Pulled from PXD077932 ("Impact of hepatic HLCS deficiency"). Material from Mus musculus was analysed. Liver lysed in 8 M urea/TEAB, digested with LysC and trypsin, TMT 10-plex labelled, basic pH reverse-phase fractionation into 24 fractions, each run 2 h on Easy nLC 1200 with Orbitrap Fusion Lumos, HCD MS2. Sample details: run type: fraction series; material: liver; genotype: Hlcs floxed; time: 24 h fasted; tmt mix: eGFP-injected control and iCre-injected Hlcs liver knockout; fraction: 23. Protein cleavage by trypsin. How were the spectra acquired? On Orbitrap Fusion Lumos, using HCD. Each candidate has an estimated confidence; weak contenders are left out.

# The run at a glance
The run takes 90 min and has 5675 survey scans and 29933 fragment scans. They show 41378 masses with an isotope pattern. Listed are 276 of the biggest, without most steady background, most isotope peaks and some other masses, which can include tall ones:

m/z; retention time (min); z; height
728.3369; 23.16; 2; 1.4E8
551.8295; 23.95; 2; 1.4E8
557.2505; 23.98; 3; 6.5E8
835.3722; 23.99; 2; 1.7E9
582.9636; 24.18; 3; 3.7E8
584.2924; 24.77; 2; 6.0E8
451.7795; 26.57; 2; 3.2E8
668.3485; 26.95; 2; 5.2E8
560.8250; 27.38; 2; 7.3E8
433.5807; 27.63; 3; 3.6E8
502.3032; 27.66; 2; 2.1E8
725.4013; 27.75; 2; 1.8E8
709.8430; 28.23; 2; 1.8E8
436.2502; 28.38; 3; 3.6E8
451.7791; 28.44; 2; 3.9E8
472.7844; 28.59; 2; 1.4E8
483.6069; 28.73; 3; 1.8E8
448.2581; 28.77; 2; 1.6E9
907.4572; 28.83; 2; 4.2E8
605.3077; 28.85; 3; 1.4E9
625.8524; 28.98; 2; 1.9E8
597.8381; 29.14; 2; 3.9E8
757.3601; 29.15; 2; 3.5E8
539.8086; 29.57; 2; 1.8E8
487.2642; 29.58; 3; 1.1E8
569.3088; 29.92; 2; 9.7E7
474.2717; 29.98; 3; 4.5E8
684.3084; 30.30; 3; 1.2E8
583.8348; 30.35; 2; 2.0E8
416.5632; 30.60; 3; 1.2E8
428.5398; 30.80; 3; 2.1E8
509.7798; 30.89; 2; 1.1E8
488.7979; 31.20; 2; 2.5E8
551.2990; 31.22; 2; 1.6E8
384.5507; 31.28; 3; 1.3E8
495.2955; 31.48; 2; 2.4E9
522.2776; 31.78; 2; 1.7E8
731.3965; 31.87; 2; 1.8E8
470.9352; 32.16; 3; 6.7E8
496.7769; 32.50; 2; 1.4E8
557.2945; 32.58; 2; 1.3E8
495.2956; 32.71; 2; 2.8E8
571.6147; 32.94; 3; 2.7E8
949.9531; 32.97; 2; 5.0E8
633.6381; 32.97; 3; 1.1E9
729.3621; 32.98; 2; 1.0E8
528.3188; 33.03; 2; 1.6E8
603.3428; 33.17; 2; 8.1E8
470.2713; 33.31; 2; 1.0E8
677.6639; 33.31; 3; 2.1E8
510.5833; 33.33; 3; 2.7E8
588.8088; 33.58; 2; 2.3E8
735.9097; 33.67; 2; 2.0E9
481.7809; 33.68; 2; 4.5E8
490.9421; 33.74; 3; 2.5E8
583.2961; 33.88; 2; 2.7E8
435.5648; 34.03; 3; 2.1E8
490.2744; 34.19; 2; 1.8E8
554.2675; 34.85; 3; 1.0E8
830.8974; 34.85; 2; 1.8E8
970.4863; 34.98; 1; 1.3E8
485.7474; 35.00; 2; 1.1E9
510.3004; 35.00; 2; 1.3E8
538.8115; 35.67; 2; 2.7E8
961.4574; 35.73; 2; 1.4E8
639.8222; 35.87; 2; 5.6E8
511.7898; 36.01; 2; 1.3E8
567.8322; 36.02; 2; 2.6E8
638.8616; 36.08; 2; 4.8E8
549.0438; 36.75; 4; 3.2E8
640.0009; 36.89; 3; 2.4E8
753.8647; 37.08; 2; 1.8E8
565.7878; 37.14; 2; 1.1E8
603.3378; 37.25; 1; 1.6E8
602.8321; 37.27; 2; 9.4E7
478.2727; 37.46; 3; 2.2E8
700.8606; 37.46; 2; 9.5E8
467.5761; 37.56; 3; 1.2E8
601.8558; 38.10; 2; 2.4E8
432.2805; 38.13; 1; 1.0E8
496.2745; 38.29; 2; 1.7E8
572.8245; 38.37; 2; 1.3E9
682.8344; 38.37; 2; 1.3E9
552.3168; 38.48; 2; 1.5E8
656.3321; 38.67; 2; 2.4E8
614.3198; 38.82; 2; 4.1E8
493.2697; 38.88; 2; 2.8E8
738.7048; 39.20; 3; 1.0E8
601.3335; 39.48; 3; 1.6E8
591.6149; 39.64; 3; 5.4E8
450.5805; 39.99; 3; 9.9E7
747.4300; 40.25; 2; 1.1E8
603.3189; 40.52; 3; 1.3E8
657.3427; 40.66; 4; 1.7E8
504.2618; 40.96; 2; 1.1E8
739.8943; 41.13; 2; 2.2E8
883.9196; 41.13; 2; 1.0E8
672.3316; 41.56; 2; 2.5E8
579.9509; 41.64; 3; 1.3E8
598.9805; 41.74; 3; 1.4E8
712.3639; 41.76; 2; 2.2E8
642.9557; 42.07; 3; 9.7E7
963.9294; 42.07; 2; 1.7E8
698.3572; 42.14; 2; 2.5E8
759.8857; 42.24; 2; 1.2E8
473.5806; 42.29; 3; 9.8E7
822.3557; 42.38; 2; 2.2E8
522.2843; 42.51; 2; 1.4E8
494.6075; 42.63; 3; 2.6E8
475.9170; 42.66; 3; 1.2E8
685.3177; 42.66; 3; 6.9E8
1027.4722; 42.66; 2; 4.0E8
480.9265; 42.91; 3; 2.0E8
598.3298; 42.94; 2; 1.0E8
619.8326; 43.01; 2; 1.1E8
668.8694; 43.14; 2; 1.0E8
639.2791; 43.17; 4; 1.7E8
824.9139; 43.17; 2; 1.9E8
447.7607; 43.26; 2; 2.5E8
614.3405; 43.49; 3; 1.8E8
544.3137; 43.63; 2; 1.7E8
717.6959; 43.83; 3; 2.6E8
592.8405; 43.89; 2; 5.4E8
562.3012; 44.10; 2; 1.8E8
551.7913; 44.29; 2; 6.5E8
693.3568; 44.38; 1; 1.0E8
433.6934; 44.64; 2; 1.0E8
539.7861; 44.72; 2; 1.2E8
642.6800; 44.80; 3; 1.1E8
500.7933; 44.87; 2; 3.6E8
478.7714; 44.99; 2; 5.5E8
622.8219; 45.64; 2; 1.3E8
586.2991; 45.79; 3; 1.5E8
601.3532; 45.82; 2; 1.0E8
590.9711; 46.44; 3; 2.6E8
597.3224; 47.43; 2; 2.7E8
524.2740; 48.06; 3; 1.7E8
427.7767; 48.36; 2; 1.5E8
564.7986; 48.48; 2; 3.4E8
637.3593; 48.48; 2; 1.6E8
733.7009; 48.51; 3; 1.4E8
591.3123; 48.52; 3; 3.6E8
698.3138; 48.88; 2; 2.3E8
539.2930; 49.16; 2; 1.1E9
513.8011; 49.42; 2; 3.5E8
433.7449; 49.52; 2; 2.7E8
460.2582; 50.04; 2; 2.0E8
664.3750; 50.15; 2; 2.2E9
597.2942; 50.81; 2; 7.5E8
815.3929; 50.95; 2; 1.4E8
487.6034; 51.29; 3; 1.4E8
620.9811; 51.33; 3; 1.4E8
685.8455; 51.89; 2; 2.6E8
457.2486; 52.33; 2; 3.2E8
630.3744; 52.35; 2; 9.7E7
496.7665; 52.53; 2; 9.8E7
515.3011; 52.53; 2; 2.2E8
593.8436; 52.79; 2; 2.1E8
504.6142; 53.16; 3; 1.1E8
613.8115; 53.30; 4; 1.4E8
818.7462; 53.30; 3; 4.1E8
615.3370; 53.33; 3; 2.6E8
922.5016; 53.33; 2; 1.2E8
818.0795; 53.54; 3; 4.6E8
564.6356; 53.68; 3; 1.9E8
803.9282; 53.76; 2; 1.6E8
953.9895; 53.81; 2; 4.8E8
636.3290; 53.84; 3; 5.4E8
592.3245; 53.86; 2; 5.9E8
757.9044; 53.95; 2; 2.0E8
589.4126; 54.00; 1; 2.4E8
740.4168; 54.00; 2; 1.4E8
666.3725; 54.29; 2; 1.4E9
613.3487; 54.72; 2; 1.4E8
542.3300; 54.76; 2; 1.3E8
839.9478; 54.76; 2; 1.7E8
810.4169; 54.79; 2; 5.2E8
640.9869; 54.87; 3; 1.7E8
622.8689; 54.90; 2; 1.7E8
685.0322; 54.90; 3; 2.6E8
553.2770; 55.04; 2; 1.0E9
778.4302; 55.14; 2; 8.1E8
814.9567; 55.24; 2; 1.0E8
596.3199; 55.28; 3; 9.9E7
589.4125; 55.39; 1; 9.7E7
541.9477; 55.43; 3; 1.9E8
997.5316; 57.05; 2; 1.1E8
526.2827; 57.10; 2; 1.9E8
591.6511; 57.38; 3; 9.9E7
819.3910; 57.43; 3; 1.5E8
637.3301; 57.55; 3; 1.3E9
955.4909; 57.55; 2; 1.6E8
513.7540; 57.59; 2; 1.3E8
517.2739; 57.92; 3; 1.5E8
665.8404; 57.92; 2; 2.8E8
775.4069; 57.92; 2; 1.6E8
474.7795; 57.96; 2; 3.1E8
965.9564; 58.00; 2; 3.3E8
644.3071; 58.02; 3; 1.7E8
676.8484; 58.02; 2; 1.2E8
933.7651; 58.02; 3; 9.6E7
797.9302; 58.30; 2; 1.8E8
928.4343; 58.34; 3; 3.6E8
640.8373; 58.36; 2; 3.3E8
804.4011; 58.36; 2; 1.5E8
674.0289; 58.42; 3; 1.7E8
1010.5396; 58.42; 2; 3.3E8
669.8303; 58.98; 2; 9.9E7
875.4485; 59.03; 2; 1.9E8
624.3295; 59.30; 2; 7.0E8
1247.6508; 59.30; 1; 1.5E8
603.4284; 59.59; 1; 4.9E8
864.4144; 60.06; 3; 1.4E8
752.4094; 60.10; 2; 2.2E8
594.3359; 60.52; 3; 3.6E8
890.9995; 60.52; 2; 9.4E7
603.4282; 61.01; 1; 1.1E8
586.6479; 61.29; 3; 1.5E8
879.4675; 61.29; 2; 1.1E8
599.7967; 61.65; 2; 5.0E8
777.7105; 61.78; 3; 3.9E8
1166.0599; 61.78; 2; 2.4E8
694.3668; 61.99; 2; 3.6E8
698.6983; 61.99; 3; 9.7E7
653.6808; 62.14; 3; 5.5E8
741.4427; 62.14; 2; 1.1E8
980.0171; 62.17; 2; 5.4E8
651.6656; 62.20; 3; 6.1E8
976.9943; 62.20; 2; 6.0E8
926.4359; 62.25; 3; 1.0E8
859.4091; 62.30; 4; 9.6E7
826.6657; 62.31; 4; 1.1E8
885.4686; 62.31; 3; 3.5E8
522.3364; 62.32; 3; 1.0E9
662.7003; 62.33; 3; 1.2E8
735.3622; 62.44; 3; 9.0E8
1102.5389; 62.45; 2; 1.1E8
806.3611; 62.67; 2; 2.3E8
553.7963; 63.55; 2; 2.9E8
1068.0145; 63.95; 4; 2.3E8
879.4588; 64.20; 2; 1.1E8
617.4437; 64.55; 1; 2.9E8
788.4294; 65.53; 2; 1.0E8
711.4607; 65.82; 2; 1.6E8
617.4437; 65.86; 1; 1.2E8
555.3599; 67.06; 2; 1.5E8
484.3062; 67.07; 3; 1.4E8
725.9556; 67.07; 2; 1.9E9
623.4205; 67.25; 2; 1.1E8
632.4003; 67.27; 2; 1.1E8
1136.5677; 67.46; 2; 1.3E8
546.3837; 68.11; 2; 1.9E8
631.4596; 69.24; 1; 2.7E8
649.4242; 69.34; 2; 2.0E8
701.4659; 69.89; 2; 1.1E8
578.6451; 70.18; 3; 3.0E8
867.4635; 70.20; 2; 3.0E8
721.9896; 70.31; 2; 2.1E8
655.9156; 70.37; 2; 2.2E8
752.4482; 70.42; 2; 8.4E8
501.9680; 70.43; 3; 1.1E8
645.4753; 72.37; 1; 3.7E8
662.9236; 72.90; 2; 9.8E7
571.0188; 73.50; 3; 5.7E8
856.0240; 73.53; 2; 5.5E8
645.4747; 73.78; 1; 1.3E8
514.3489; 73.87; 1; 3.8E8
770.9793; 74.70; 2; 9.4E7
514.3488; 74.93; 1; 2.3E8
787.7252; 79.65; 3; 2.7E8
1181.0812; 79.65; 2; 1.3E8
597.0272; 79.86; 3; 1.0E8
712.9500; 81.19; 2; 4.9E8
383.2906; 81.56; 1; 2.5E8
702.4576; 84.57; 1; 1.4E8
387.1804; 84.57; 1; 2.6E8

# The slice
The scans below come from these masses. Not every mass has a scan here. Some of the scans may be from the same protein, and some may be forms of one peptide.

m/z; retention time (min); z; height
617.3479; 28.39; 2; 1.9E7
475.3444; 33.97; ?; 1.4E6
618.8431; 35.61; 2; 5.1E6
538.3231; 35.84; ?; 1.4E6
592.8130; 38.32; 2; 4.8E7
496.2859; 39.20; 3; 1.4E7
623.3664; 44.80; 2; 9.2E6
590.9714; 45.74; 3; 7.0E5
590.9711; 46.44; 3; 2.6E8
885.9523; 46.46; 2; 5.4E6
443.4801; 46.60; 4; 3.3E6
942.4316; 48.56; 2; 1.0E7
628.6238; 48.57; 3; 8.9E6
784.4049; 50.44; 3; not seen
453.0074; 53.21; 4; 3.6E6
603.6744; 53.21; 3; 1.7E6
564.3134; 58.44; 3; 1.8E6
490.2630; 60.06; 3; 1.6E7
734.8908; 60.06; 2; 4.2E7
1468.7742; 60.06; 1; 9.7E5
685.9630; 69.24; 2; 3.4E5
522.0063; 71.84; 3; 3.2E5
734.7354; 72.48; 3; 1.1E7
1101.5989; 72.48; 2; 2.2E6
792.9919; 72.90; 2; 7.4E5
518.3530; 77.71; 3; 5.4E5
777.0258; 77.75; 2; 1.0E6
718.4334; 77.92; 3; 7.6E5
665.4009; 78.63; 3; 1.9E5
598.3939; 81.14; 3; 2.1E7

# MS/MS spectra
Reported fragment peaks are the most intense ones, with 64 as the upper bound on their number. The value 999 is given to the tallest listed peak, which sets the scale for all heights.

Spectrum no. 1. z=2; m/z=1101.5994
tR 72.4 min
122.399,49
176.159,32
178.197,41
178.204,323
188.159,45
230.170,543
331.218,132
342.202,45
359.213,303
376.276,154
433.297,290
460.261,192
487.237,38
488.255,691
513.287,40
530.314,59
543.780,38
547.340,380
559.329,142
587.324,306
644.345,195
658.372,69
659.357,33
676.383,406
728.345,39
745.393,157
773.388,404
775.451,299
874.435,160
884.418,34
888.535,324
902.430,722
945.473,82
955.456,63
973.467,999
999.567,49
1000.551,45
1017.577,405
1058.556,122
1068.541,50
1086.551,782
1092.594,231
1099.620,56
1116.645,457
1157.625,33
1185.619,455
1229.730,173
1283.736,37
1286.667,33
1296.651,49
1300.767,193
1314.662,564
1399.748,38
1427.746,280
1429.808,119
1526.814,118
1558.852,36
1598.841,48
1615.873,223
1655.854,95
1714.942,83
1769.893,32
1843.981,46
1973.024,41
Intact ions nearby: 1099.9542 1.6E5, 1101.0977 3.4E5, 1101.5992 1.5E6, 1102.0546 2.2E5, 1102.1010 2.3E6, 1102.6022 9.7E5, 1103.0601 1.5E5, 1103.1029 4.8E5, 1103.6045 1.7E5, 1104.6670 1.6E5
Peak annotations:
intact tag: 230.170
a1+: 331.218
internal IVE: 342.202
b1+: 359.213
y1+: 376.276
y2+: 433.297
a2+: 460.261
b2+: 488.255
y3-NH3+: 530.314
y3+: 547.340
a3+: 559.329
b3+: 587.324
b4+: 644.345
y4-H2O+: 658.372
y4-NH3+: 659.357
y4+: 676.383
a5+: 745.393
b5+: 773.388
y5+: 775.451
a6+: 874.435
b6-H2O+: 884.418
y6+: 888.535
b6+: 902.430
a7+: 945.473
b7-H2O+: 955.456
b7+: 973.467
y7-H2O+: 999.567
y7-NH3+: 1000.551
y7+: 1017.577
a8+: 1058.556
b8-H2O+: 1068.541
b8+: 1086.551
precursor-H2O++: 1092.594
y8-NH3+: 1099.620
y8+: 1116.645
a9+: 1157.625
b9+: 1185.619
y9+: 1229.730
y10-NH3+: 1283.736
a10+: 1286.667
b10-H2O+: 1296.651
y10+: 1300.767
b10+: 1314.662
a11+: 1399.748
b11+: 1427.746
y11+: 1429.808
b12+: 1526.814
y12+: 1558.852
y13-NH3+: 1598.841
y13+: 1615.873
b13+: 1655.854
y14+: 1714.942
b14+: 1769.893
y15+: 1843.981
Matches:
1. (tmt)-EEVGEEAIVELVENGK(tmt) (0.99)

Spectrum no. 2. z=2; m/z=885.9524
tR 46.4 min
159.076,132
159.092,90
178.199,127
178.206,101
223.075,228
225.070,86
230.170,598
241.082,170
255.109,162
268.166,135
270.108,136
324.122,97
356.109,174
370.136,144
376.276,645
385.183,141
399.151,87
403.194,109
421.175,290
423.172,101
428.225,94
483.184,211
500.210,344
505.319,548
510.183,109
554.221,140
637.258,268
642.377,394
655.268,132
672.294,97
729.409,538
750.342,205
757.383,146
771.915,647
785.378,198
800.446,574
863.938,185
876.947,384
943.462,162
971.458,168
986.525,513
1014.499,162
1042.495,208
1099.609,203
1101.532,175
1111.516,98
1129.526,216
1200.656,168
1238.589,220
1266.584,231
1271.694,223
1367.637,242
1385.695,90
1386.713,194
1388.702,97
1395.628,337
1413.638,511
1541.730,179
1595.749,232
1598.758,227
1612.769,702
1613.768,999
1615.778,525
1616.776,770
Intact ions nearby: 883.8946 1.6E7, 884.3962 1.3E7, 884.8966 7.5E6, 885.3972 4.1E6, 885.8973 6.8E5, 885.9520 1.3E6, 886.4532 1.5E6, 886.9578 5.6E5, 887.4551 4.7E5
Peak annotations:
internal AS: 159.076
imm. W: 159.092
intact tag: 230.170
y1+: 376.276
b3+: 385.183
b4-NH3+: 483.184
b4+: 500.210
y2+: 505.319
b5-NH3+: 554.221
y3+: 642.377
b6-NH3+: 655.268
b6+: 672.294
y4+: 729.409
a7+: 757.383
y11++: 771.915
b7+: 785.378
y5+: 800.446
precursor-H2O++: 876.947
a8+: 943.462
b8+: 971.458
y6+: 986.525
a9+: 1014.499
b9+: 1042.495
y7+: 1099.609
a10+: 1101.532
b10-H2O+: 1111.516
b10+: 1129.526
y8+: 1200.656
a11+: 1238.589
b11+: 1266.584
y9+: 1271.694
a12+: 1367.637
y10+: 1386.713
b12+: 1395.628
Matches:
1. (ac)-ADRDATLWASHEK(tmt) (0.99)

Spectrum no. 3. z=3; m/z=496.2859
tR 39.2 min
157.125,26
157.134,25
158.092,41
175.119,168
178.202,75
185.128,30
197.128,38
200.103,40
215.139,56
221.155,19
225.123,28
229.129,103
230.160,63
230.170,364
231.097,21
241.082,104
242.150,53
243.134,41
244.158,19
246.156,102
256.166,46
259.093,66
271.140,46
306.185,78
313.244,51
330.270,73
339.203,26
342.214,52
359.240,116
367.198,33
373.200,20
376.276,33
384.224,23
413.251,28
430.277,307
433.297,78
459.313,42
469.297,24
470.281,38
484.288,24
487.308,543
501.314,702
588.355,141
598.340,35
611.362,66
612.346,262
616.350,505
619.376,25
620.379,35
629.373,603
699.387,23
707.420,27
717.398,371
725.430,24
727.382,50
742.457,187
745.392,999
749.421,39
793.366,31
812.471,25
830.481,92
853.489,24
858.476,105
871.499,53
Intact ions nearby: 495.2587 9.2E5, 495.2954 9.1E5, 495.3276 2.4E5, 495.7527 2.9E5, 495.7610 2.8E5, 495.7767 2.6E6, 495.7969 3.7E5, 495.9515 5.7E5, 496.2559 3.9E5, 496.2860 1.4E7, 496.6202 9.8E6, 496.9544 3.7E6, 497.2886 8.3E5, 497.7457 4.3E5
Peak annotations:
internal AL-CO: 157.134
y1-NH3+: 158.092
y1+: 175.119
internal AL: 185.128
internal QA: 200.103
internal EL-CO: 215.139
internal EL-H2O: 225.123
y2-NH3+: 229.129
intact tag: 230.170
internal EE-CO: 231.097
internal EE-H2O: 241.082
internal LQ: 242.150
internal EL: 243.134
b2++: 244.158
y2+: 246.156
internal AAL: 256.166
internal EE: 259.093
internal QAA: 271.140
a1+: 330.270
y3-NH3+: 342.214
y3+: 359.240
b4++: 373.200
internal LQAA: 384.224
y4-NH3+: 413.251
y4+: 430.277
a2+: 459.313
b2-H2O+: 469.297
b2-NH3+: 470.281
y5-NH3+: 484.288
b2+: 487.308
y5+: 501.314
a3+: 588.355
b3-H2O+: 598.340
y6-NH3+: 612.346
b3+: 616.350
y6+: 629.373
a4+: 717.398
y7-NH3+: 725.430
b4-H2O+: 727.382
y7+: 742.457
b4+: 745.392
a5+: 830.481
y8-H2O+: 853.489
b5+: 858.476
y8+: 871.499
Matches:
1. K(tmt)EEELQAALAR (0.80)
2. (tmt)-KEEELQAALAR (0.20)

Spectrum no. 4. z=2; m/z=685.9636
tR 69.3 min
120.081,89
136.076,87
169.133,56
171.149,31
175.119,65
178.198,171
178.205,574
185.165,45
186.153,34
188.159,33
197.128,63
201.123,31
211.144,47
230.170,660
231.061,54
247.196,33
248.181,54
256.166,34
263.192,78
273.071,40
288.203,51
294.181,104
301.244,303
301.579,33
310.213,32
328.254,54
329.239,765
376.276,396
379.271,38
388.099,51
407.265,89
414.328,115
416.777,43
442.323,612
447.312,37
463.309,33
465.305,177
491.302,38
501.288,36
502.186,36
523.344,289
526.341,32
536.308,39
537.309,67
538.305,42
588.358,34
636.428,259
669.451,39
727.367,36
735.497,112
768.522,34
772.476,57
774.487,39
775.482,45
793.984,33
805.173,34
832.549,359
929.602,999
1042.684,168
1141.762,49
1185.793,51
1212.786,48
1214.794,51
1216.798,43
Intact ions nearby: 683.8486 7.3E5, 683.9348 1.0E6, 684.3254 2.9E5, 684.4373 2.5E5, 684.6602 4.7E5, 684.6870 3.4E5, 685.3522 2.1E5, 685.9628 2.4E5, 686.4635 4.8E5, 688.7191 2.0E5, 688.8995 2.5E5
Peak annotations:
imm. F: 120.081
internal PV-CO: 169.133
internal PV: 197.128
internal LP: 211.144
intact tag: 230.170
internal PPV: 294.181
a1+: 301.244
internal PVI: 310.213
b1+: 329.239
y1+: 376.276
internal LPPV: 407.265
a2+: 414.328
y5++: 416.777
b2+: 442.323
y6++: 465.305
y2+: 523.344
b4+: 636.428
b5+: 735.497
y5+: 832.549
y6+: 929.602
y7+: 1042.684
Matches:
1. (tmt)-VLPPVIFK(tmt) (0.99)

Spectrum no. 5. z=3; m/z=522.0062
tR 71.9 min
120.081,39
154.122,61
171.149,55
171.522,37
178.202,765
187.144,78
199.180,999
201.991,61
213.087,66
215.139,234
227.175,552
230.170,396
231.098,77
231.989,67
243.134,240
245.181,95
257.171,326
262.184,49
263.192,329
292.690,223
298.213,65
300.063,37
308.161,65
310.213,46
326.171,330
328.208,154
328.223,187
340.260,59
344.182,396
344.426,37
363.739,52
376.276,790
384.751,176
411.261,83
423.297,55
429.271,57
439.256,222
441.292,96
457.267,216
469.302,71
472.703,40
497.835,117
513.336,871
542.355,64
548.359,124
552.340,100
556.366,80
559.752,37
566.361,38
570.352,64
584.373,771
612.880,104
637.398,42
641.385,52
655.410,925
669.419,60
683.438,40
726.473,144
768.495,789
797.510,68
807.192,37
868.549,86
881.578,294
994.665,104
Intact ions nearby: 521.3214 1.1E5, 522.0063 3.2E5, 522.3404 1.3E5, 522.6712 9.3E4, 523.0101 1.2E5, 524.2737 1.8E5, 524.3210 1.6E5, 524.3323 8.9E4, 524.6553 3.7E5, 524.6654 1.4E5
Peak annotations:
internal TL-CO: 187.144
a2+: 199.180
internal ET-H2O: 213.087
internal TL: 215.139
b2+: 227.175
intact tag: 230.170
internal ET: 231.098
internal LE: 243.134
y2++: 257.171
y3++: 292.690
internal LLA: 298.213
internal TLL-H2O: 310.213
internal LET-H2O: 326.171
y4++: 328.208
internal TLL: 328.223
b3+: 340.260
internal LET: 344.182
y1+: 376.276
y5++: 384.751
y6++: 441.292
internal LLET: 457.267
b4+: 469.302
y7++: 497.835
y2+: 513.336
a5+: 542.355
y8++: 548.359
b5-H2O+: 552.340
y3-H2O+: 566.361
b5+: 570.352
y3+: 584.373
y9++: 612.880
y4-H2O+: 637.398
y4+: 655.410
y10++: 669.419
b6+: 683.438
y5+: 768.495
y6+: 881.578
y7+: 994.665
Matches:
1. ILLETLLLAAHK(tmt) (0.99)

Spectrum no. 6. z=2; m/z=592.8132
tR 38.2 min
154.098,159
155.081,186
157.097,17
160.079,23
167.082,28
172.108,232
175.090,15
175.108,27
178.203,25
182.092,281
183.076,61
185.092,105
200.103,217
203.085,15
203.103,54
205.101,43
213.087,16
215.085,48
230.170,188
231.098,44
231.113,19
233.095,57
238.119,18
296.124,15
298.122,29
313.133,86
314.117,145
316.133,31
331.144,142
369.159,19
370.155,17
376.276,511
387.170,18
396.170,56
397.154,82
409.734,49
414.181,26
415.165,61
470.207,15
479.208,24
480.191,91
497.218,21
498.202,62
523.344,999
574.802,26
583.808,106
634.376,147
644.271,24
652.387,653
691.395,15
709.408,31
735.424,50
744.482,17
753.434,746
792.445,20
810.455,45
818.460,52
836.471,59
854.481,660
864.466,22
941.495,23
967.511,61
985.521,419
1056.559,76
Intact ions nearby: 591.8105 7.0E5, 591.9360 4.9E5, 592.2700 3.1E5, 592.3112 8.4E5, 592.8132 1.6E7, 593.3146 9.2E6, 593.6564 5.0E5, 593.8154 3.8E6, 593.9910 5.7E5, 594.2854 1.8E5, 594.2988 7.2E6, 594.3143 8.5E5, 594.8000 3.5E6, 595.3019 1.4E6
Peak annotations:
a2+: 172.108
internal AM-CO: 175.090
internal TT-CO: 175.108
b2-H2O+: 182.092
b2-NH3+: 183.076
internal TT-H2O: 185.092
b2+: 200.103
internal AM: 203.085
internal TT: 203.103
internal MT-CO: 205.101
internal TE-H2O: 213.087
internal MT-H2O: 215.085
intact tag: 230.170
internal TE: 231.098
internal MT: 233.095
b3-H2O+: 313.133
b3-NH3+: 314.117
b3+: 331.144
y1+: 376.276
b4-H2O+: 414.181
b4-NH3+: 415.165
y2+: 523.344
precursor-H2O++: 583.808
y3-H2O+: 634.376
b6-H2O+: 644.271
y3+: 652.387
y4-H2O+: 735.424
y4+: 753.434
y5-H2O+: 836.471
y5+: 854.481
y6-H2O+: 967.511
y6+: 985.521
y7+: 1056.559
Matches:
1. QAMTTEFK(tmt) (0.99)

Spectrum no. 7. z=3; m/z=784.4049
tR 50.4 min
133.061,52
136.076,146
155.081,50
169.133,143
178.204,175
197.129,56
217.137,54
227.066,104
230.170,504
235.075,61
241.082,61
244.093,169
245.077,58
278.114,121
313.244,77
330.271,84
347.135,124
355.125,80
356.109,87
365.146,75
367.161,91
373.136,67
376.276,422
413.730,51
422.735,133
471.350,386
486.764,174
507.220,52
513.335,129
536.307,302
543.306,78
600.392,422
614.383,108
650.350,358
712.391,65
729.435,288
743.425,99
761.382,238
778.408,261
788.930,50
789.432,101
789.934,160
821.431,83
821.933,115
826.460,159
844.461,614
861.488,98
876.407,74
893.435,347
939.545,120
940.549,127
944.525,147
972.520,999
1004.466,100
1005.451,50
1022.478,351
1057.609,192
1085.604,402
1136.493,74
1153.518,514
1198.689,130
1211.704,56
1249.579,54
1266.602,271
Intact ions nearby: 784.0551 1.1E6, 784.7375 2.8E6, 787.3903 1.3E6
Peak annotations:
internal ED-H2O: 227.066
intact tag: 230.170
internal DQ: 244.093
internal ED: 245.077
a1+: 330.271
internal EDQ-H2O: 355.125
internal EDQ: 373.136
y1+: 376.276
b5-H2O++: 413.730
b5++: 422.735
b2+: 471.350
b6++: 486.764
y2+: 536.307
b7++: 543.306
b3+: 600.392
y3+: 650.350
b4+: 729.435
y4-NH3+: 761.382
y4+: 778.408
b5+: 844.461
y12++: 876.407
y5+: 893.435
a6+: 944.525
b6+: 972.520
y6-H2O+: 1004.466
y6-NH3+: 1005.451
y6+: 1022.478
a7+: 1057.609
b7+: 1085.604
y7-NH3+: 1136.493
y7+: 1153.518
b8+: 1198.689
y8-NH3+: 1249.579
y8+: 1266.602
Matches:
1. K(tmt)LEEDQIIMEDQNC(cam)K(tmt) (0.99)

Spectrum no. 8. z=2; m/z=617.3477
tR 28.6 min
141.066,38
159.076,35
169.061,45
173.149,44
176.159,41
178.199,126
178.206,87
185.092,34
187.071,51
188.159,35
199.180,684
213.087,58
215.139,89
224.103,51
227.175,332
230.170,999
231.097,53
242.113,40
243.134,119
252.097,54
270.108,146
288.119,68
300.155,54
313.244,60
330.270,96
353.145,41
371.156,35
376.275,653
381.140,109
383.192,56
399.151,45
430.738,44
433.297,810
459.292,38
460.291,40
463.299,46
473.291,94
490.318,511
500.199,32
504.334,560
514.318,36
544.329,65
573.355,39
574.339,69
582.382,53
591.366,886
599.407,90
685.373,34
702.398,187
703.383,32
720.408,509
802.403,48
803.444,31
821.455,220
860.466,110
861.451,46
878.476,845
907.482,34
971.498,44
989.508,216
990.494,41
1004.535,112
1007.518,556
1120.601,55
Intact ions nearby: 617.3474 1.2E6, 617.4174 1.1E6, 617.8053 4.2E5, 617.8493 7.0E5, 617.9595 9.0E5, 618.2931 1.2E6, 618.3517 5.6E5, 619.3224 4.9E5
Peak annotations:
internal GT-H2O: 141.066
internal GT: 159.076
internal EG-H2O: 169.061
internal EG: 187.071
a2+: 199.180
internal TE-H2O: 213.087
internal LE-CO: 215.139
b2+: 227.175
intact tag: 230.170
internal TE: 231.097
internal LE: 243.134
internal EGT-H2O: 270.108
internal EGT: 288.119
internal LEG: 300.155
y1+: 376.275
y6-H2O++: 430.738
y2-NH3+: 473.291
y2+: 490.318
y3-H2O+: 573.355
y3-NH3+: 574.339
y3+: 591.366
y4-H2O+: 702.398
y4-NH3+: 703.383
y4+: 720.408
y5-H2O+: 803.444
y5+: 821.455
y6-H2O+: 860.466
y6-NH3+: 861.451
y6+: 878.476
y7-H2O+: 989.508
y7-NH3+: 990.494
y7+: 1007.518
y8+: 1120.601
Matches:
1. ILEGTETNK(tmt) (0.99)

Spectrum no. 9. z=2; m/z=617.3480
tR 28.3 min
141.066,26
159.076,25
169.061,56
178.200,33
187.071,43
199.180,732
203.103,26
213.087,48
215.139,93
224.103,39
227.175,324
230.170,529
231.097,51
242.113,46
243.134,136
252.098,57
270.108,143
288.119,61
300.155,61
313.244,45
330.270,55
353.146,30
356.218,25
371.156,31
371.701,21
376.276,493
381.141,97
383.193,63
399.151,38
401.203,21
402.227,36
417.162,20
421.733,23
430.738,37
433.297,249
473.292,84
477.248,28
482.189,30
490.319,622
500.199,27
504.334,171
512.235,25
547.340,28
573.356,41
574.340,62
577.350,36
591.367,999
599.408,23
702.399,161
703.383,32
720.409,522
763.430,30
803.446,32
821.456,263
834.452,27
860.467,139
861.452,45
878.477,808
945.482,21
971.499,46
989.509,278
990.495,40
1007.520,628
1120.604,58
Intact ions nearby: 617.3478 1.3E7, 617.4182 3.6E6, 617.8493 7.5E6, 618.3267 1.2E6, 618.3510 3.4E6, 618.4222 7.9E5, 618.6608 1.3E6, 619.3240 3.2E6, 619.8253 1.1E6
The same precursor as scan 8 and at about the same time. The peaks in common include that scan's y1+, y2+, y3+, y4+, y5+, y6+, y7+ and y8+.
Peak annotations:
internal GT-H2O: 141.066
internal GT: 159.076
internal EG-H2O: 169.061
internal EG: 187.071
a2+: 199.180
internal TE-CO: 203.103
internal TE-H2O: 213.087
internal LE-CO: 215.139
b2+: 227.175
intact tag: 230.170
internal TE: 231.097
internal LE: 243.134
internal EGT-H2O: 270.108
internal EGT: 288.119
internal LEG: 300.155
b3+: 356.218
y1+: 376.276
internal LEGT: 401.203
y5-H2O++: 402.227
internal EGTE: 417.162
y6-H2O++: 430.738
y2-NH3+: 473.292
y2+: 490.319
y3-H2O+: 573.356
y3-NH3+: 574.340
y3+: 591.367
y4-H2O+: 702.399
y4-NH3+: 703.383
y4+: 720.409
y5-H2O+: 803.446
y5+: 821.456
y6-H2O+: 860.467
y6-NH3+: 861.452
y6+: 878.477
y7-H2O+: 989.509
y7-NH3+: 990.495
y7+: 1007.520
y8+: 1120.604
Matches:
1. ILEGTETNK(tmt) (0.99)

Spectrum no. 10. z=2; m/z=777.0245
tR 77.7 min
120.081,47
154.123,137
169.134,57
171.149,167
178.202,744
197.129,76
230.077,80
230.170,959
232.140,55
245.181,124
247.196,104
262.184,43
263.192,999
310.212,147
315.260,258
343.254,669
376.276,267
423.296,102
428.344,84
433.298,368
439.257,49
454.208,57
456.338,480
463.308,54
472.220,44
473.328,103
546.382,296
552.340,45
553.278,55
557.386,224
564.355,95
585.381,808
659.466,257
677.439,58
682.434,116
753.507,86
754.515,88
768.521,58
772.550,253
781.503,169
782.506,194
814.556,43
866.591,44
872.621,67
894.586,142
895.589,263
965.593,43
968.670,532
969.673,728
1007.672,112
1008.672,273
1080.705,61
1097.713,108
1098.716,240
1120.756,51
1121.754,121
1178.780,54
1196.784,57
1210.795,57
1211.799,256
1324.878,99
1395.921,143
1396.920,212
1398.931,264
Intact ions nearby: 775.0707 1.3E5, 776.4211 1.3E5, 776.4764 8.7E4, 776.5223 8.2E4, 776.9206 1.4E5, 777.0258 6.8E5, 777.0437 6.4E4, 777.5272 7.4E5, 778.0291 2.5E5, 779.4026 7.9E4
Peak annotations:
internal PV-CO: 169.134
internal PV: 197.129
intact tag: 230.170
internal PVL: 310.212
a1+: 315.260
b1+: 343.254
y1+: 376.276
internal PVLL: 423.296
a2+: 428.344
y2+: 433.298
internal LEPV: 439.257
b2+: 456.338
y3+: 546.382
a3+: 557.386
b3+: 585.381
y4+: 659.466
b4+: 682.434
a5+: 753.507
y5+: 772.550
b5+: 781.503
a6+: 866.591
b6+: 894.586
y7+: 968.670
b7+: 1007.672
y8+: 1097.713
b8+: 1120.756
y9+: 1210.795
Matches:
1. (tmt)-LLEPVLLLGK(tmt) (0.99)

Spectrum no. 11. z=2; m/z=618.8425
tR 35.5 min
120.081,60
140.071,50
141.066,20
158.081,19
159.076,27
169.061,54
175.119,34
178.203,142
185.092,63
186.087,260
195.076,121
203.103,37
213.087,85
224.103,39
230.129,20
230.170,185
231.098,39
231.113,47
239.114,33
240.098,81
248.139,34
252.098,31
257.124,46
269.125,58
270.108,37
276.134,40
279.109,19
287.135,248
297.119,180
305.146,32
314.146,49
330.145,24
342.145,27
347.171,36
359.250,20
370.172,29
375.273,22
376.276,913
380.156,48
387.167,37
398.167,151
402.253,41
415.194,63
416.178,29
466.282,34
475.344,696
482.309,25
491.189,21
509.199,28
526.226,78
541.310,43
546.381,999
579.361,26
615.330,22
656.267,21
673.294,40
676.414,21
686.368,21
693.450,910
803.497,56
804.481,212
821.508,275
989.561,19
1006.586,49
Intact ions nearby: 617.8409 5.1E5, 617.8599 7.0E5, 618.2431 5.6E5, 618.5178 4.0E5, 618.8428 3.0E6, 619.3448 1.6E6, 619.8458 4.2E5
Peak annotations:
imm. F: 120.081
internal TG-H2O: 141.066
internal TG: 159.076
internal GQ: 186.087
a2+: 203.103
b2-H2O+: 213.087
intact tag: 230.170
b2+: 231.098
internal QF-CO: 248.139
internal QQ: 257.124
internal TGQ-H2O: 269.125
b3-H2O+: 270.108
internal QF: 276.134
internal TGQ: 287.135
internal GQQ: 314.146
internal QFA: 347.171
y1-NH3+: 359.250
y1+: 376.276
b4-H2O+: 398.167
internal TGQQ: 415.194
b4+: 416.178
y2+: 475.344
b5-H2O+: 526.226
y3+: 546.381
b6-H2O+: 673.294
y4+: 693.450
y5-NH3+: 804.481
y5+: 821.508
y7-NH3+: 989.561
y7+: 1006.586
Matches:
1. ETGQQFAVK(tmt) (0.99)

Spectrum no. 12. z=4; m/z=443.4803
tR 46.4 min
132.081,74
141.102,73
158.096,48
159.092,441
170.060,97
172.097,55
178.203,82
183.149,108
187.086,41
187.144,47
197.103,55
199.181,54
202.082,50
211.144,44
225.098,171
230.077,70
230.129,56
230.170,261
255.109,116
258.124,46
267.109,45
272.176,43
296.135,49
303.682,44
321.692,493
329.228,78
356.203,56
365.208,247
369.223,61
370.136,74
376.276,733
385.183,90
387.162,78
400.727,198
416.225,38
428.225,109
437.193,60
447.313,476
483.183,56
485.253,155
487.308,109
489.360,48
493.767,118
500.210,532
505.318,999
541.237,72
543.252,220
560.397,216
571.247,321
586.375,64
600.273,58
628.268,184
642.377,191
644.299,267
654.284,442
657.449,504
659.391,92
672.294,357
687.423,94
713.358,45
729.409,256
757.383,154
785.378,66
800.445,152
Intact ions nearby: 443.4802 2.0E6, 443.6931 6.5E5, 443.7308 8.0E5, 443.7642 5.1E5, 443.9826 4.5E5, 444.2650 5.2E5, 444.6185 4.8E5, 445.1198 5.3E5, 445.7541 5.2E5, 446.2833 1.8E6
The same neutral mass as scan 2, at another charge and at about the same time. Recurring here: that scan's b4+, b6+, b7+, y1+, y2+, y3+, y4+ and y5+.
Peak annotations:
imm. W: 159.092
internal SH-CO: 197.103
internal SH: 225.098
internal WA-CO: 230.129
intact tag: 230.170
internal WA: 258.124
internal HE: 267.109
internal ASH: 296.135
y3++: 321.692
y4-H2O++: 356.203
y4++: 365.208
y1+: 376.276
b3+: 385.183
internal DRD: 387.162
y5++: 400.727
b4-NH3+: 483.183
y6-NH3++: 485.253
y2-H2O+: 487.308
y6++: 493.767
b4+: 500.210
y2+: 505.318
a5+: 543.252
b5+: 571.247
y3+: 642.377
a6+: 644.299
b6-H2O+: 654.284
b6+: 672.294
y4+: 729.409
a7+: 757.383
b7+: 785.378
y5+: 800.445
Matches:
1. (ac)-ADRDATLWASHEK(tmt) (0.99)

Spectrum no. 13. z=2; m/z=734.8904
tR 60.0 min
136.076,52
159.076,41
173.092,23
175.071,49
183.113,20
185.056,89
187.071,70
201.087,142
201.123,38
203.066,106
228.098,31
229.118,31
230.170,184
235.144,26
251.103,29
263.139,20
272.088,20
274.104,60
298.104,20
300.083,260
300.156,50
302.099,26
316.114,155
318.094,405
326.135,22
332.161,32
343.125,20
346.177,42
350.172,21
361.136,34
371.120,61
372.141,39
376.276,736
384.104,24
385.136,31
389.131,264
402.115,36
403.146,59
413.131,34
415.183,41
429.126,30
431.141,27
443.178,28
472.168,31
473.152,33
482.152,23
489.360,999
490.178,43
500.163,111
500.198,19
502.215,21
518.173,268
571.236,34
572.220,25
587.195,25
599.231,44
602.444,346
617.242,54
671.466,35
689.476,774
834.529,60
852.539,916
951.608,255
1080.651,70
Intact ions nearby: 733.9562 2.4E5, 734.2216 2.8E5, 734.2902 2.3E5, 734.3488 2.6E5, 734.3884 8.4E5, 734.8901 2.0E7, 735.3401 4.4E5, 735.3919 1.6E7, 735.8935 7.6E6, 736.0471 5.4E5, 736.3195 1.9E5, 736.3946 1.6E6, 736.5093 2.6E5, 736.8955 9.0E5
Peak annotations:
imm. Y: 136.076
internal DA-CO: 159.076
internal AE-CO: 173.092
a2+: 175.071
internal SI-H2O: 183.113
b2-H2O+: 185.056
internal DA: 187.071
internal AE: 201.087
internal SI: 201.123
b2+: 203.066
internal EV: 229.118
intact tag: 230.170
internal VY-CO: 235.144
internal YS: 251.103
internal VY: 263.139
internal SDA: 274.104
internal DAE-H2O: 298.104
b3-H2O+: 300.083
internal AEV: 300.156
internal DAE: 316.114
b3+: 318.094
internal VYS-H2O: 332.161
internal VYS: 350.172
a4+: 361.136
b4-H2O+: 371.120
y1+: 376.276
b4+: 389.131
internal SDAE: 403.146
internal DAEV: 415.183
y2+: 489.360
a5+: 490.178
b5-H2O+: 500.163
b5+: 518.173
b6-H2O+: 599.231
y3+: 602.444
b6+: 617.242
y4-H2O+: 671.466
y4+: 689.476
y5-H2O+: 834.529
y5+: 852.539
y6+: 951.608
y7+: 1080.651
Matches:
1. DSDAEVYSIIK(tmt) (0.99)

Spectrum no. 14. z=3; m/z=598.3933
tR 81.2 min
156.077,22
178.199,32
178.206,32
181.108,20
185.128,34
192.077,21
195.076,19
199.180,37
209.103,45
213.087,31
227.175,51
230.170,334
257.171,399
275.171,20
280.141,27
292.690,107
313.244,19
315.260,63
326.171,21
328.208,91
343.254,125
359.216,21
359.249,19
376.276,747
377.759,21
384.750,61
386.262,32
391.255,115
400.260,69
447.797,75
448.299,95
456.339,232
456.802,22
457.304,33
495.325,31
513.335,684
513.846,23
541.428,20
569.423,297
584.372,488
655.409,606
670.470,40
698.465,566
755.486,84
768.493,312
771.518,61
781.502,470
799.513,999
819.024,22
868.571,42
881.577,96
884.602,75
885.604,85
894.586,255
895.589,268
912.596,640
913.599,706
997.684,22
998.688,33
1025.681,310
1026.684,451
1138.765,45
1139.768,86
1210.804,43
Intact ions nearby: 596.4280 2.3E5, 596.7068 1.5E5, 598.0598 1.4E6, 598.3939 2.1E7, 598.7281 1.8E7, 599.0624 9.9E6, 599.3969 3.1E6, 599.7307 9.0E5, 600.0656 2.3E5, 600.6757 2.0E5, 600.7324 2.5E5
Against scan 5, the neutral mass is about 229.16 Da heavier. Shared peaks include scan 5's y2++, y3+, y3++, y4+, y4++, y5+, y5++ and y6+. Shifted by that mass: scan 5's b2+ to 456.339, b3+ to 569.423, b4+ to 698.465, b5+ to 799.513, b6+ to 912.596.
Peak annotations:
internal AH-CO: 181.108
internal LA: 185.128
internal LL-CO: 199.180
internal AH: 209.103
internal LL: 227.175
intact tag: 230.170
y2++: 257.171
internal AAH: 280.141
y3++: 292.690
a1+: 315.260
y4++: 328.208
b1+: 343.254
y1-NH3+: 359.249
y1+: 376.276
y5++: 384.750
b2+: 456.339
y2-H2O+: 495.325
y2+: 513.335
a3+: 541.428
b3+: 569.423
y3+: 584.372
y4+: 655.409
a4+: 670.470
b4+: 698.465
y5+: 768.493
a5+: 771.518
b5-H2O+: 781.502
b5+: 799.513
y6+: 881.577
a6+: 884.602
a6+ isotope: 885.604
b6-H2O+: 894.586
b6-H2O+ isotope: 895.589
b6+: 912.596
b6+ isotope: 913.599
a7+: 997.684
b7+: 1025.681
b8+: 1138.765
Matches:
1. (tmt)-ILLETLLLAAHK(tmt) (0.99)

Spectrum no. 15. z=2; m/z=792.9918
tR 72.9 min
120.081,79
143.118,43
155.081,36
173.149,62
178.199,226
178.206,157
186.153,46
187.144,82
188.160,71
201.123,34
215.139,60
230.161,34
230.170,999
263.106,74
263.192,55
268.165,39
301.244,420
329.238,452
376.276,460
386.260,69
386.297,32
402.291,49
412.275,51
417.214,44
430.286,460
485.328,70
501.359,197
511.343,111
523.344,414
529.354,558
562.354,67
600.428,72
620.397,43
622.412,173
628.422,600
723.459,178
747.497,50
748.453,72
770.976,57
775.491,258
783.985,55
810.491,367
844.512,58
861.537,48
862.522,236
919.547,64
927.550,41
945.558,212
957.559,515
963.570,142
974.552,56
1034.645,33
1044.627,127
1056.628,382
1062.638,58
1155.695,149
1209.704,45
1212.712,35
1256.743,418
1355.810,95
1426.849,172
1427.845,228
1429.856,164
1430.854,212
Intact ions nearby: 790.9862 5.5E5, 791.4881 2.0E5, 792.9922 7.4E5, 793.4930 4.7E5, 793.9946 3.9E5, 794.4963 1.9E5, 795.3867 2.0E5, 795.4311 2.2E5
Peak annotations:
imm. F: 120.081
internal TV: 201.123
intact tag: 230.170
a1+: 301.244
b1+: 329.238
y1+: 376.276
a2+: 402.291
b2-H2O+: 412.275
b2+: 430.286
a3+: 501.359
b3-H2O+: 511.343
y2+: 523.344
b3+: 529.354
a4+: 600.428
y3+: 622.412
b4+: 628.422
y4+: 723.459
a5+: 747.497
b5+: 775.491
precursor-H2O++: 783.985
y5+: 810.491
b6-H2O+: 844.512
b6+: 862.522
b7-H2O+: 945.558
y6+: 957.559
b7+: 963.570
a8+: 1034.645
b8-H2O+: 1044.627
y7+: 1056.628
b8+: 1062.638
y8+: 1155.695
b9+: 1209.704
y9+: 1256.743
Matches:
1. (tmt)-VTVVFSTVFK(tmt) (0.99)

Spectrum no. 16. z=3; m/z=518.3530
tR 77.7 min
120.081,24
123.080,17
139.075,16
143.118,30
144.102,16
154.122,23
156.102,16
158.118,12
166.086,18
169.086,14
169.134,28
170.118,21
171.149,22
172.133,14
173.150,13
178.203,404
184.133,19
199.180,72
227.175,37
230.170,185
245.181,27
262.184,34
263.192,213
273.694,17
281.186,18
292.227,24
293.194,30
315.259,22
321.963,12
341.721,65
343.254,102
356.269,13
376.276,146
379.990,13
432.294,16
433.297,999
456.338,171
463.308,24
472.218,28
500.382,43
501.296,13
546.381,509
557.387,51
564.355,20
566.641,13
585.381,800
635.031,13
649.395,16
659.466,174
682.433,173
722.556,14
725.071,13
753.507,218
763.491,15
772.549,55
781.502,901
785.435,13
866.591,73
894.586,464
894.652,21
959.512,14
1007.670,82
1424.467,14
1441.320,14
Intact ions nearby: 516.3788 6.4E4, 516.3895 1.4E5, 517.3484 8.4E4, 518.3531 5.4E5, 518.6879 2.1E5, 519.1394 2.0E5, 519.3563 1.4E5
Same neutral mass as scan 10, at another charge and at about the same time. The peaks in common include that scan's b5+, b6+, b7+, y1+, y2+, y3+, y4+ and y5+.
Peak annotations:
internal LL-CO: 199.180
internal LL: 227.175
intact tag: 230.170
y3++: 273.694
a1+: 315.259
b1+: 343.254
y1+: 376.276
y2+: 433.297
b2+: 456.338
y3+: 546.381
a3+: 557.387
b3+: 585.381
y4+: 659.466
b4+: 682.433
a5+: 753.507
b5-H2O+: 763.491
y5+: 772.549
b5+: 781.502
a6+: 866.591
b6+: 894.586
b7+: 1007.670
Matches:
1. (tmt)-LLEPVLLLGK(tmt) (0.99)

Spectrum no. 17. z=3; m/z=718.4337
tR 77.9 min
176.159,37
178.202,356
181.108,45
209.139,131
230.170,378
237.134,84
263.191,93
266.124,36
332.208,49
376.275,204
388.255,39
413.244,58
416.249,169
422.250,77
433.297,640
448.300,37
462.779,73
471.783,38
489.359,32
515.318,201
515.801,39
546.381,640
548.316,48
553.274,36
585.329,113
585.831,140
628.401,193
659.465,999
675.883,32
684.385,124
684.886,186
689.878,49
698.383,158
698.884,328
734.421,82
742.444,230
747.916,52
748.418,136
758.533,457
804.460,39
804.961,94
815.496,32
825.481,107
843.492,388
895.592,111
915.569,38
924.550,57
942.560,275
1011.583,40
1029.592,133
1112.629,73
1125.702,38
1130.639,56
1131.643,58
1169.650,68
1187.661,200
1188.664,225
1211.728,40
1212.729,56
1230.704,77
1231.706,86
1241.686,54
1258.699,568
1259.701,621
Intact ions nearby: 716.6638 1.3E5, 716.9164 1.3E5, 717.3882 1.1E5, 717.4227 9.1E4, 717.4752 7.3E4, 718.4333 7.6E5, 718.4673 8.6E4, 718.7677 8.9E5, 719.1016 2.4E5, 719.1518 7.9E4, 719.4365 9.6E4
Peak annotations:
internal HV-CO: 209.139
intact tag: 230.170
internal HV: 237.134
internal GAH: 266.124
y1+: 376.275
a1+: 388.255
b1+: 416.249
y2+: 433.297
y6++: 448.300
b2+: 515.318
y3+: 546.381
b3+: 628.401
y4+: 659.465
b11++: 698.383
b4+: 742.444
b12++: 747.916
y5+: 758.533
b13++: 804.460
a5+: 815.496
b5-H2O+: 825.481
b5+: 843.492
y6+: 895.592
b6-H2O+: 924.550
b6+: 942.560
b7-H2O+: 1011.583
b7+: 1029.592
b8-H2O+: 1112.629
b8+: 1130.639
b8+ isotope: 1131.643
b9-H2O+: 1169.650
b9+: 1187.661
b9+ isotope: 1188.664
y10+: 1211.728
y10+ isotope: 1212.729
a10+: 1230.704
a10+ isotope: 1231.706
b10+: 1258.699
b10+ isotope: 1259.701
Matches:
1. (tmt)-WVLNTVSTGAHVLLGK(tmt) (0.99)

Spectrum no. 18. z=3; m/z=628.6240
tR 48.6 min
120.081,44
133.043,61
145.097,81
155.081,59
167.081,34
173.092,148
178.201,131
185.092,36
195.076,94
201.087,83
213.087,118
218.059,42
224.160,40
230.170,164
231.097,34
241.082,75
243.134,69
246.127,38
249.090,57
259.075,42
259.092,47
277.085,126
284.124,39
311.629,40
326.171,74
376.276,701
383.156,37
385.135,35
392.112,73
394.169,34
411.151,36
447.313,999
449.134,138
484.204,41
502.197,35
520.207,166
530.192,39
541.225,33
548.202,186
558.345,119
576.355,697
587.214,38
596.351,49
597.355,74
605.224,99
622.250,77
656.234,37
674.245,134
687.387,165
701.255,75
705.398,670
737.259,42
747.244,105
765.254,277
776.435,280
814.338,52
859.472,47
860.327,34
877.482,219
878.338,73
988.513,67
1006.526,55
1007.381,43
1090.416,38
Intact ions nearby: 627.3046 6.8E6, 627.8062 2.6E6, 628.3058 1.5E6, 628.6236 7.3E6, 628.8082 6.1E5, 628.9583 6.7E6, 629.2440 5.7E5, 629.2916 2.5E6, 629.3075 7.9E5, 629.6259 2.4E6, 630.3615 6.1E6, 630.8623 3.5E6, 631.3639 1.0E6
Peak annotations:
imm. C(cam): 133.043
internal TA-CO: 145.097
internal TA-H2O: 155.081
internal TA: 173.092
internal AE: 201.087
b2-CH4SO+: 213.087
internal GC(cam): 218.059
y2++: 224.160
intact tag: 230.170
internal ET: 231.097
internal EE-H2O: 241.082
internal LE: 243.134
a2+: 249.090
b2-H2O+: 259.075
internal EE: 259.092
b2+: 277.085
y1+: 376.276
b4-CH4SO+: 385.135
b3+: 392.112
y2+: 447.313
b4+: 449.134
b5-CH4SO+: 484.204
a5+: 520.207
b5-H2O+: 530.192
b6-CH4SO+: 541.225
b5+: 548.202
y3-H2O+: 558.345
y3+: 576.355
b6-H2O+: 587.214
b6+: 605.224
y4-H2O+: 687.387
b7-CH4SO+: 701.255
y4+: 705.398
a7+: 737.259
b7-H2O+: 747.244
b7+: 765.254
y5+: 776.435
b8-CH4SO+: 814.338
y6-H2O+: 859.472
b8-H2O+: 860.327
y6+: 877.482
b8+: 878.338
y7-H2O+: 988.513
y7+: 1006.526
b9+: 1007.381
b10-H2O+: 1090.416
Matches:
1. M(ox)EDGVGC(cam)LETAEEAK(tmt) (0.99)

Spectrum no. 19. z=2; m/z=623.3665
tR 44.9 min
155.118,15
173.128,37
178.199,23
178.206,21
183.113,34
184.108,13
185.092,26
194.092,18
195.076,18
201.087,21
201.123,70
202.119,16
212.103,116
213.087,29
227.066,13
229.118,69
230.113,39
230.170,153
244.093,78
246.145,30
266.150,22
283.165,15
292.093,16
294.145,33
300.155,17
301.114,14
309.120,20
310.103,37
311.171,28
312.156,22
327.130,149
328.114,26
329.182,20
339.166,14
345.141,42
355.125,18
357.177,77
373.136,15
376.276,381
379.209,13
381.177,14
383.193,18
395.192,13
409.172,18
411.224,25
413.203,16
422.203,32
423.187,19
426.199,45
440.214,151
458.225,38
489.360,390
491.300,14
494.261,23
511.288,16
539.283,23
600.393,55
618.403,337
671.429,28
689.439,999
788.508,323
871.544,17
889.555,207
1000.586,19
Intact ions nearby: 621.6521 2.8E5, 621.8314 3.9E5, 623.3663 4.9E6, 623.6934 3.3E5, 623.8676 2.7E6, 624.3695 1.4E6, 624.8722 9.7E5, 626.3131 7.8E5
Peak annotations:
internal AE: 201.087
a2+: 201.123
internal QT-CO: 202.119
internal QT-H2O: 212.103
b2+: 229.118
internal QT: 230.113
intact tag: 230.170
internal DQ: 244.093
internal VAE: 300.155
internal DQT-H2O: 327.130
a3+: 329.182
b3-H2O+: 339.166
internal DQT: 345.141
b3+: 357.177
y1+: 376.276
b4-H2O+: 440.214
b4+: 458.225
y2+: 489.360
b5-H2O+: 539.283
y3-H2O+: 600.393
y3+: 618.403
y4-H2O+: 671.429
y4+: 689.439
y5+: 788.508
y6-H2O+: 871.544
y6+: 889.555
y7-NH3+: 1000.586
Matches:
1. LDQTVAELK(tmt) (0.99)

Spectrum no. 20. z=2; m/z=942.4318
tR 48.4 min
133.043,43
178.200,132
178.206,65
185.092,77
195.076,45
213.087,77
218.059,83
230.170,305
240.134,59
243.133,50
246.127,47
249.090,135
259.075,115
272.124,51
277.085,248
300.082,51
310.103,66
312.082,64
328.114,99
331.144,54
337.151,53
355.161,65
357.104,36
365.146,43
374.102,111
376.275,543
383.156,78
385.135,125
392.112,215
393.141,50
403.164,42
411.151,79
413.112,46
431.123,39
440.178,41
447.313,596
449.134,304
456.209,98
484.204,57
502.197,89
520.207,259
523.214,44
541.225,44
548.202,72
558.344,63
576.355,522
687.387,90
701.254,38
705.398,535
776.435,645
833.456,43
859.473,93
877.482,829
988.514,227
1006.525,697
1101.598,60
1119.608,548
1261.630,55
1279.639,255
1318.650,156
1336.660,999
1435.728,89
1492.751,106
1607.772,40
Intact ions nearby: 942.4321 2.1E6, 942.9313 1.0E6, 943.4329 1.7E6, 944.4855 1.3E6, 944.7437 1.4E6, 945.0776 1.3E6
Same neutral mass as scan 18, at another charge and at about the same time. Recurring here: that scan's b5+, y1+, y2+, y3+, y4+, y5+, y6+ and y7+.
Peak annotations:
imm. C(cam): 133.043
b2-CH4SO+: 213.087
internal GC(cam): 218.059
intact tag: 230.170
internal LE: 243.133
a2+: 249.090
b2-H2O+: 259.075
internal DGV: 272.124
b2+: 277.085
b3-CH4SO+: 328.114
internal GC(cam)L: 331.144
b3-H2O+: 374.102
y1+: 376.275
b4-CH4SO+: 385.135
b3+: 392.112
internal C(cam)LE: 403.164
b4-H2O+: 431.123
y2+: 447.313
b4+: 449.134
b5-CH4SO+: 484.204
a5+: 520.207
b6-CH4SO+: 541.225
b5+: 548.202
y3-H2O+: 558.344
y3+: 576.355
y4-H2O+: 687.387
b7-CH4SO+: 701.254
y4+: 705.398
y5+: 776.435
y6-H2O+: 859.473
y6+: 877.482
y7-H2O+: 988.514
y7+: 1006.525
y8-H2O+: 1101.598
y8+: 1119.608
y9-H2O+: 1261.630
y9+: 1279.639
y10-H2O+: 1318.650
y10+: 1336.660
y11+: 1435.728
y12+: 1492.751
y13+: 1607.772
Matches:
1. M(ox)EDGVGC(cam)LETAEEAK(tmt) (0.99)

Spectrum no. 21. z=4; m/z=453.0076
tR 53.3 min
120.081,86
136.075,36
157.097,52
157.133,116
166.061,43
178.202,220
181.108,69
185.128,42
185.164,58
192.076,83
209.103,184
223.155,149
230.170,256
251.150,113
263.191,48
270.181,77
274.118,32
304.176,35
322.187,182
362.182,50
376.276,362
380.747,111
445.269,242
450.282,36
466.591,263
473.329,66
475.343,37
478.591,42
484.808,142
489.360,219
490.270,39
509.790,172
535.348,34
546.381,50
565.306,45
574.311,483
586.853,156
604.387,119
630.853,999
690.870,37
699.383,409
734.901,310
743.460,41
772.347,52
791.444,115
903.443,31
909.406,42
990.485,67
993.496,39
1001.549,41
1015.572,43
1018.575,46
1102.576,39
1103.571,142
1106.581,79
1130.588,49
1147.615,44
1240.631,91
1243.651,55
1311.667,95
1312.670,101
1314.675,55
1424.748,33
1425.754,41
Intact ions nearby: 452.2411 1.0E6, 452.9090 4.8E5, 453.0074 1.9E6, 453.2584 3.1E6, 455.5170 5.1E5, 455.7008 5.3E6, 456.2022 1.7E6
Peak annotations:
internal GV: 157.097
internal LA-CO: 157.133
internal AH-CO: 181.108
internal LA: 185.128
internal AH: 209.103
internal HL-CO: 223.155
intact tag: 230.170
internal HL: 251.150
internal GVL: 270.181
internal LAH: 322.187
y1+: 376.276
y4++: 380.747
y5++: 445.269
y9+++: 466.591
y2+: 489.360
y10+++: 490.270
y6++: 509.790
y7-H2O++: 565.306
y7++: 574.311
y3+: 604.387
y8++: 630.853
y9-NH3++: 690.870
y9++: 699.383
y10++: 734.901
y4-NH3+: 743.460
b8+: 791.444
y6-NH3+: 1001.549
y6+: 1018.575
y7-NH3+: 1130.588
y7+: 1147.615
Matches:
1. AGVLAHLEEERDLK(tmt) (0.99)

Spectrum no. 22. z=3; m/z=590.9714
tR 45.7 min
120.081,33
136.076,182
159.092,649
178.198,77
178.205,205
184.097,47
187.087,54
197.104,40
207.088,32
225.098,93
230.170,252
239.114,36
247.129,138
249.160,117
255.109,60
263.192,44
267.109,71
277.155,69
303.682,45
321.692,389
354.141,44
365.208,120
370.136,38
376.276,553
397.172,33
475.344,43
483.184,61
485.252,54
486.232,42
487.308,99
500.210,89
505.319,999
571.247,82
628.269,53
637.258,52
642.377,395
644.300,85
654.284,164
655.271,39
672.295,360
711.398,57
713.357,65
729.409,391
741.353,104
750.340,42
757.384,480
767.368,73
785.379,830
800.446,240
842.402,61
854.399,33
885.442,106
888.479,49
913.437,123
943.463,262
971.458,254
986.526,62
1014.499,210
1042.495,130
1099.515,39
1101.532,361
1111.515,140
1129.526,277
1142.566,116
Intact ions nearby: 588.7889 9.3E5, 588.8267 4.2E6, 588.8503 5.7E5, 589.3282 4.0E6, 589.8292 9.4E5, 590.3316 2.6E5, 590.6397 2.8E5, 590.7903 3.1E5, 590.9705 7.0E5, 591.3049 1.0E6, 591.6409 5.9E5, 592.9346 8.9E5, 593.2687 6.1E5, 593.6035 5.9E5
Same neutral mass as scan 12, at another charge. Shared peaks include scan 12's b7+, y1+, y2+, y3+, y3++, y4+, y4++ and y5+.
Peak annotations:
imm. W: 159.092
internal SH-CO: 197.104
internal SH-H2O: 207.088
internal SH: 225.098
intact tag: 230.170
internal HE-CO: 239.114
internal HE: 267.109
y3++: 321.692
internal SHE: 354.141
y4++: 365.208
y1+: 376.276
b4-NH3+: 483.184
y6-NH3++: 485.252
b8++: 486.232
y2-H2O+: 487.308
b4+: 500.210
y2+: 505.319
b5+: 571.247
y3+: 642.377
a6+: 644.300
b6-H2O+: 654.284
b6-NH3+: 655.271
b6+: 672.295
y4-H2O+: 711.398
y4+: 729.409
a7+: 757.384
b7-H2O+: 767.368
b7+: 785.379
y5+: 800.446
a8+: 943.463
b8+: 971.458
y6+: 986.526
a9+: 1014.499
b9+: 1042.495
a10+: 1101.532
b10-H2O+: 1111.515
b10+: 1129.526
Matches:
1. (ac)-ADRDATLWASHEK(tmt) (0.99)

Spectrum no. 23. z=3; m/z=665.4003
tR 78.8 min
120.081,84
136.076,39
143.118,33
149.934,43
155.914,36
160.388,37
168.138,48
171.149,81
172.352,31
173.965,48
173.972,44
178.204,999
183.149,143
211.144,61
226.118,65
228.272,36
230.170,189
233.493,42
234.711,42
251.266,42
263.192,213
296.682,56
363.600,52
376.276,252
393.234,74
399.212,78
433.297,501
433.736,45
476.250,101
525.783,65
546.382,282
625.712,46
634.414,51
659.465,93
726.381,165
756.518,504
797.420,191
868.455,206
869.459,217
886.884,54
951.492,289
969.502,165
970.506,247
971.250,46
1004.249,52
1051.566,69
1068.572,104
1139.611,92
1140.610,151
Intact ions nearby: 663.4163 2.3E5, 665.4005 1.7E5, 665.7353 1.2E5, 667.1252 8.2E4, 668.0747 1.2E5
Peak annotations:
imm. F: 120.081
imm. Y: 136.076
internal PL-CO: 183.149
internal PL: 211.144
intact tag: 230.170
y1+: 376.276
b1+: 393.234
y2+: 433.297
y3+: 546.382
y4+: 659.465
b3+: 726.381
y5+: 756.518
b4+: 797.420
b5+: 868.455
b5+ isotope: 869.459
b6-H2O+: 951.492
b6+: 969.502
b7+: 1068.572
b8+: 1139.611
Matches:
1. (tmt)-YWFAATVAVPLIGK(tmt) (0.99)

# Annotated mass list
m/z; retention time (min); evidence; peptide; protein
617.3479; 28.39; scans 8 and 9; ILEGTETNK(tmt); Mrps22
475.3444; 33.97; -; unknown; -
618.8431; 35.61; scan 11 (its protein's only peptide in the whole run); ETGQQFAVK(tmt); Cask (rests on one peptide)
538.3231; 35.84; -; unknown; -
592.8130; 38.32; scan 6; QAMTTEFK(tmt); Shmt1
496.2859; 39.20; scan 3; K(tmt)EEELQAALAR (site uncertain); Myh9 (or a close relative)
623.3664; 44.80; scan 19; LDQTVAELK(tmt); Tbcel
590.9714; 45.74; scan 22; (ac)-ADRDATLWASHEK(tmt); Shmt1
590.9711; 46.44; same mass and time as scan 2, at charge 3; (ac)-ADRDATLWASHEK(tmt); Shmt1
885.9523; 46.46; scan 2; (ac)-ADRDATLWASHEK(tmt); Shmt1
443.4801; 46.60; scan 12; (ac)-ADRDATLWASHEK(tmt); Shmt1
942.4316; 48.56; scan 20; M(ox)EDGVGC(cam)LETAEEAK(tmt); Myh9
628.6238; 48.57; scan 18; M(ox)EDGVGC(cam)LETAEEAK(tmt); Myh9
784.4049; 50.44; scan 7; K(tmt)LEEDQIIMEDQNC(cam)K(tmt); Myh9
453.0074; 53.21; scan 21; AGVLAHLEEERDLK(tmt); Myh9 (or a close relative)
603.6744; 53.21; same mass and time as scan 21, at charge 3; AGVLAHLEEERDLK(tmt); Myh9 (or a close relative)
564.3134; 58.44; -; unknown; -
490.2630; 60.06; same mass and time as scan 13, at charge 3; DSDAEVYSIIK(tmt); Shmt1
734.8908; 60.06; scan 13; DSDAEVYSIIK(tmt); Shmt1
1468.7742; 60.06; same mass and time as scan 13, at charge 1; DSDAEVYSIIK(tmt); Shmt1
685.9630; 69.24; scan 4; (tmt)-VLPPVIFK(tmt); Mrps22
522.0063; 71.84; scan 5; ILLETLLLAAHK(tmt); Gckr
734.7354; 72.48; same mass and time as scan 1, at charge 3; (tmt)-EEVGEEAIVELVENGK(tmt); Myh9
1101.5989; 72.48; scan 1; (tmt)-EEVGEEAIVELVENGK(tmt); Myh9
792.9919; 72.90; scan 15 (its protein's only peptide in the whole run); (tmt)-VTVVFSTVFK(tmt); Arpc2 (rests on one peptide)
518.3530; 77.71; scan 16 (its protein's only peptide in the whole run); (tmt)-LLEPVLLLGK(tmt); Rps16 (rests on one peptide)
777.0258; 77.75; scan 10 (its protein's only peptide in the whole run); (tmt)-LLEPVLLLGK(tmt); Rps16 (rests on one peptide)
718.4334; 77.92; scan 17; (tmt)-WVLNTVSTGAHVLLGK(tmt); Gckr
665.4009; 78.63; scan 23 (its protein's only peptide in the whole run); (tmt)-YWFAATVAVPLIGK(tmt); Derl1 (rests on one peptide)
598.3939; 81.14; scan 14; (tmt)-ILLETLLLAAHK(tmt); Gckr

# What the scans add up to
- Scans 1, 3, 7, 18, 20 and 21: 5 peptides of Myosin-9 (Myh9, Q8VDD5). These scans cover residues 48-63, 765-778, 975-989, 1081-1091 and 1373-1387 of its 1960 residues. 2 of the peptides could also come from a close relative.
- Scans 2, 6, 12, 13 and 22: 3 peptides of Serine hydroxymethyltransferase, cytosolic (Shmt1, P50431). These scans cover residues 2-14, 22-32 and 312-319 of its 478 residues.
- Scans 4, 8 and 9: 2 peptides of Small ribosomal subunit protein mS22 (Mrps22, Q9CXW2). These scans cover residues 146-154 and 203-210 of its 359 residues.
- Scans 5, 14 and 17: 2 peptides of Glucokinase regulatory protein (Gckr, Q91X44). These scans cover residues 268-279 and 484-499 of its 623 residues.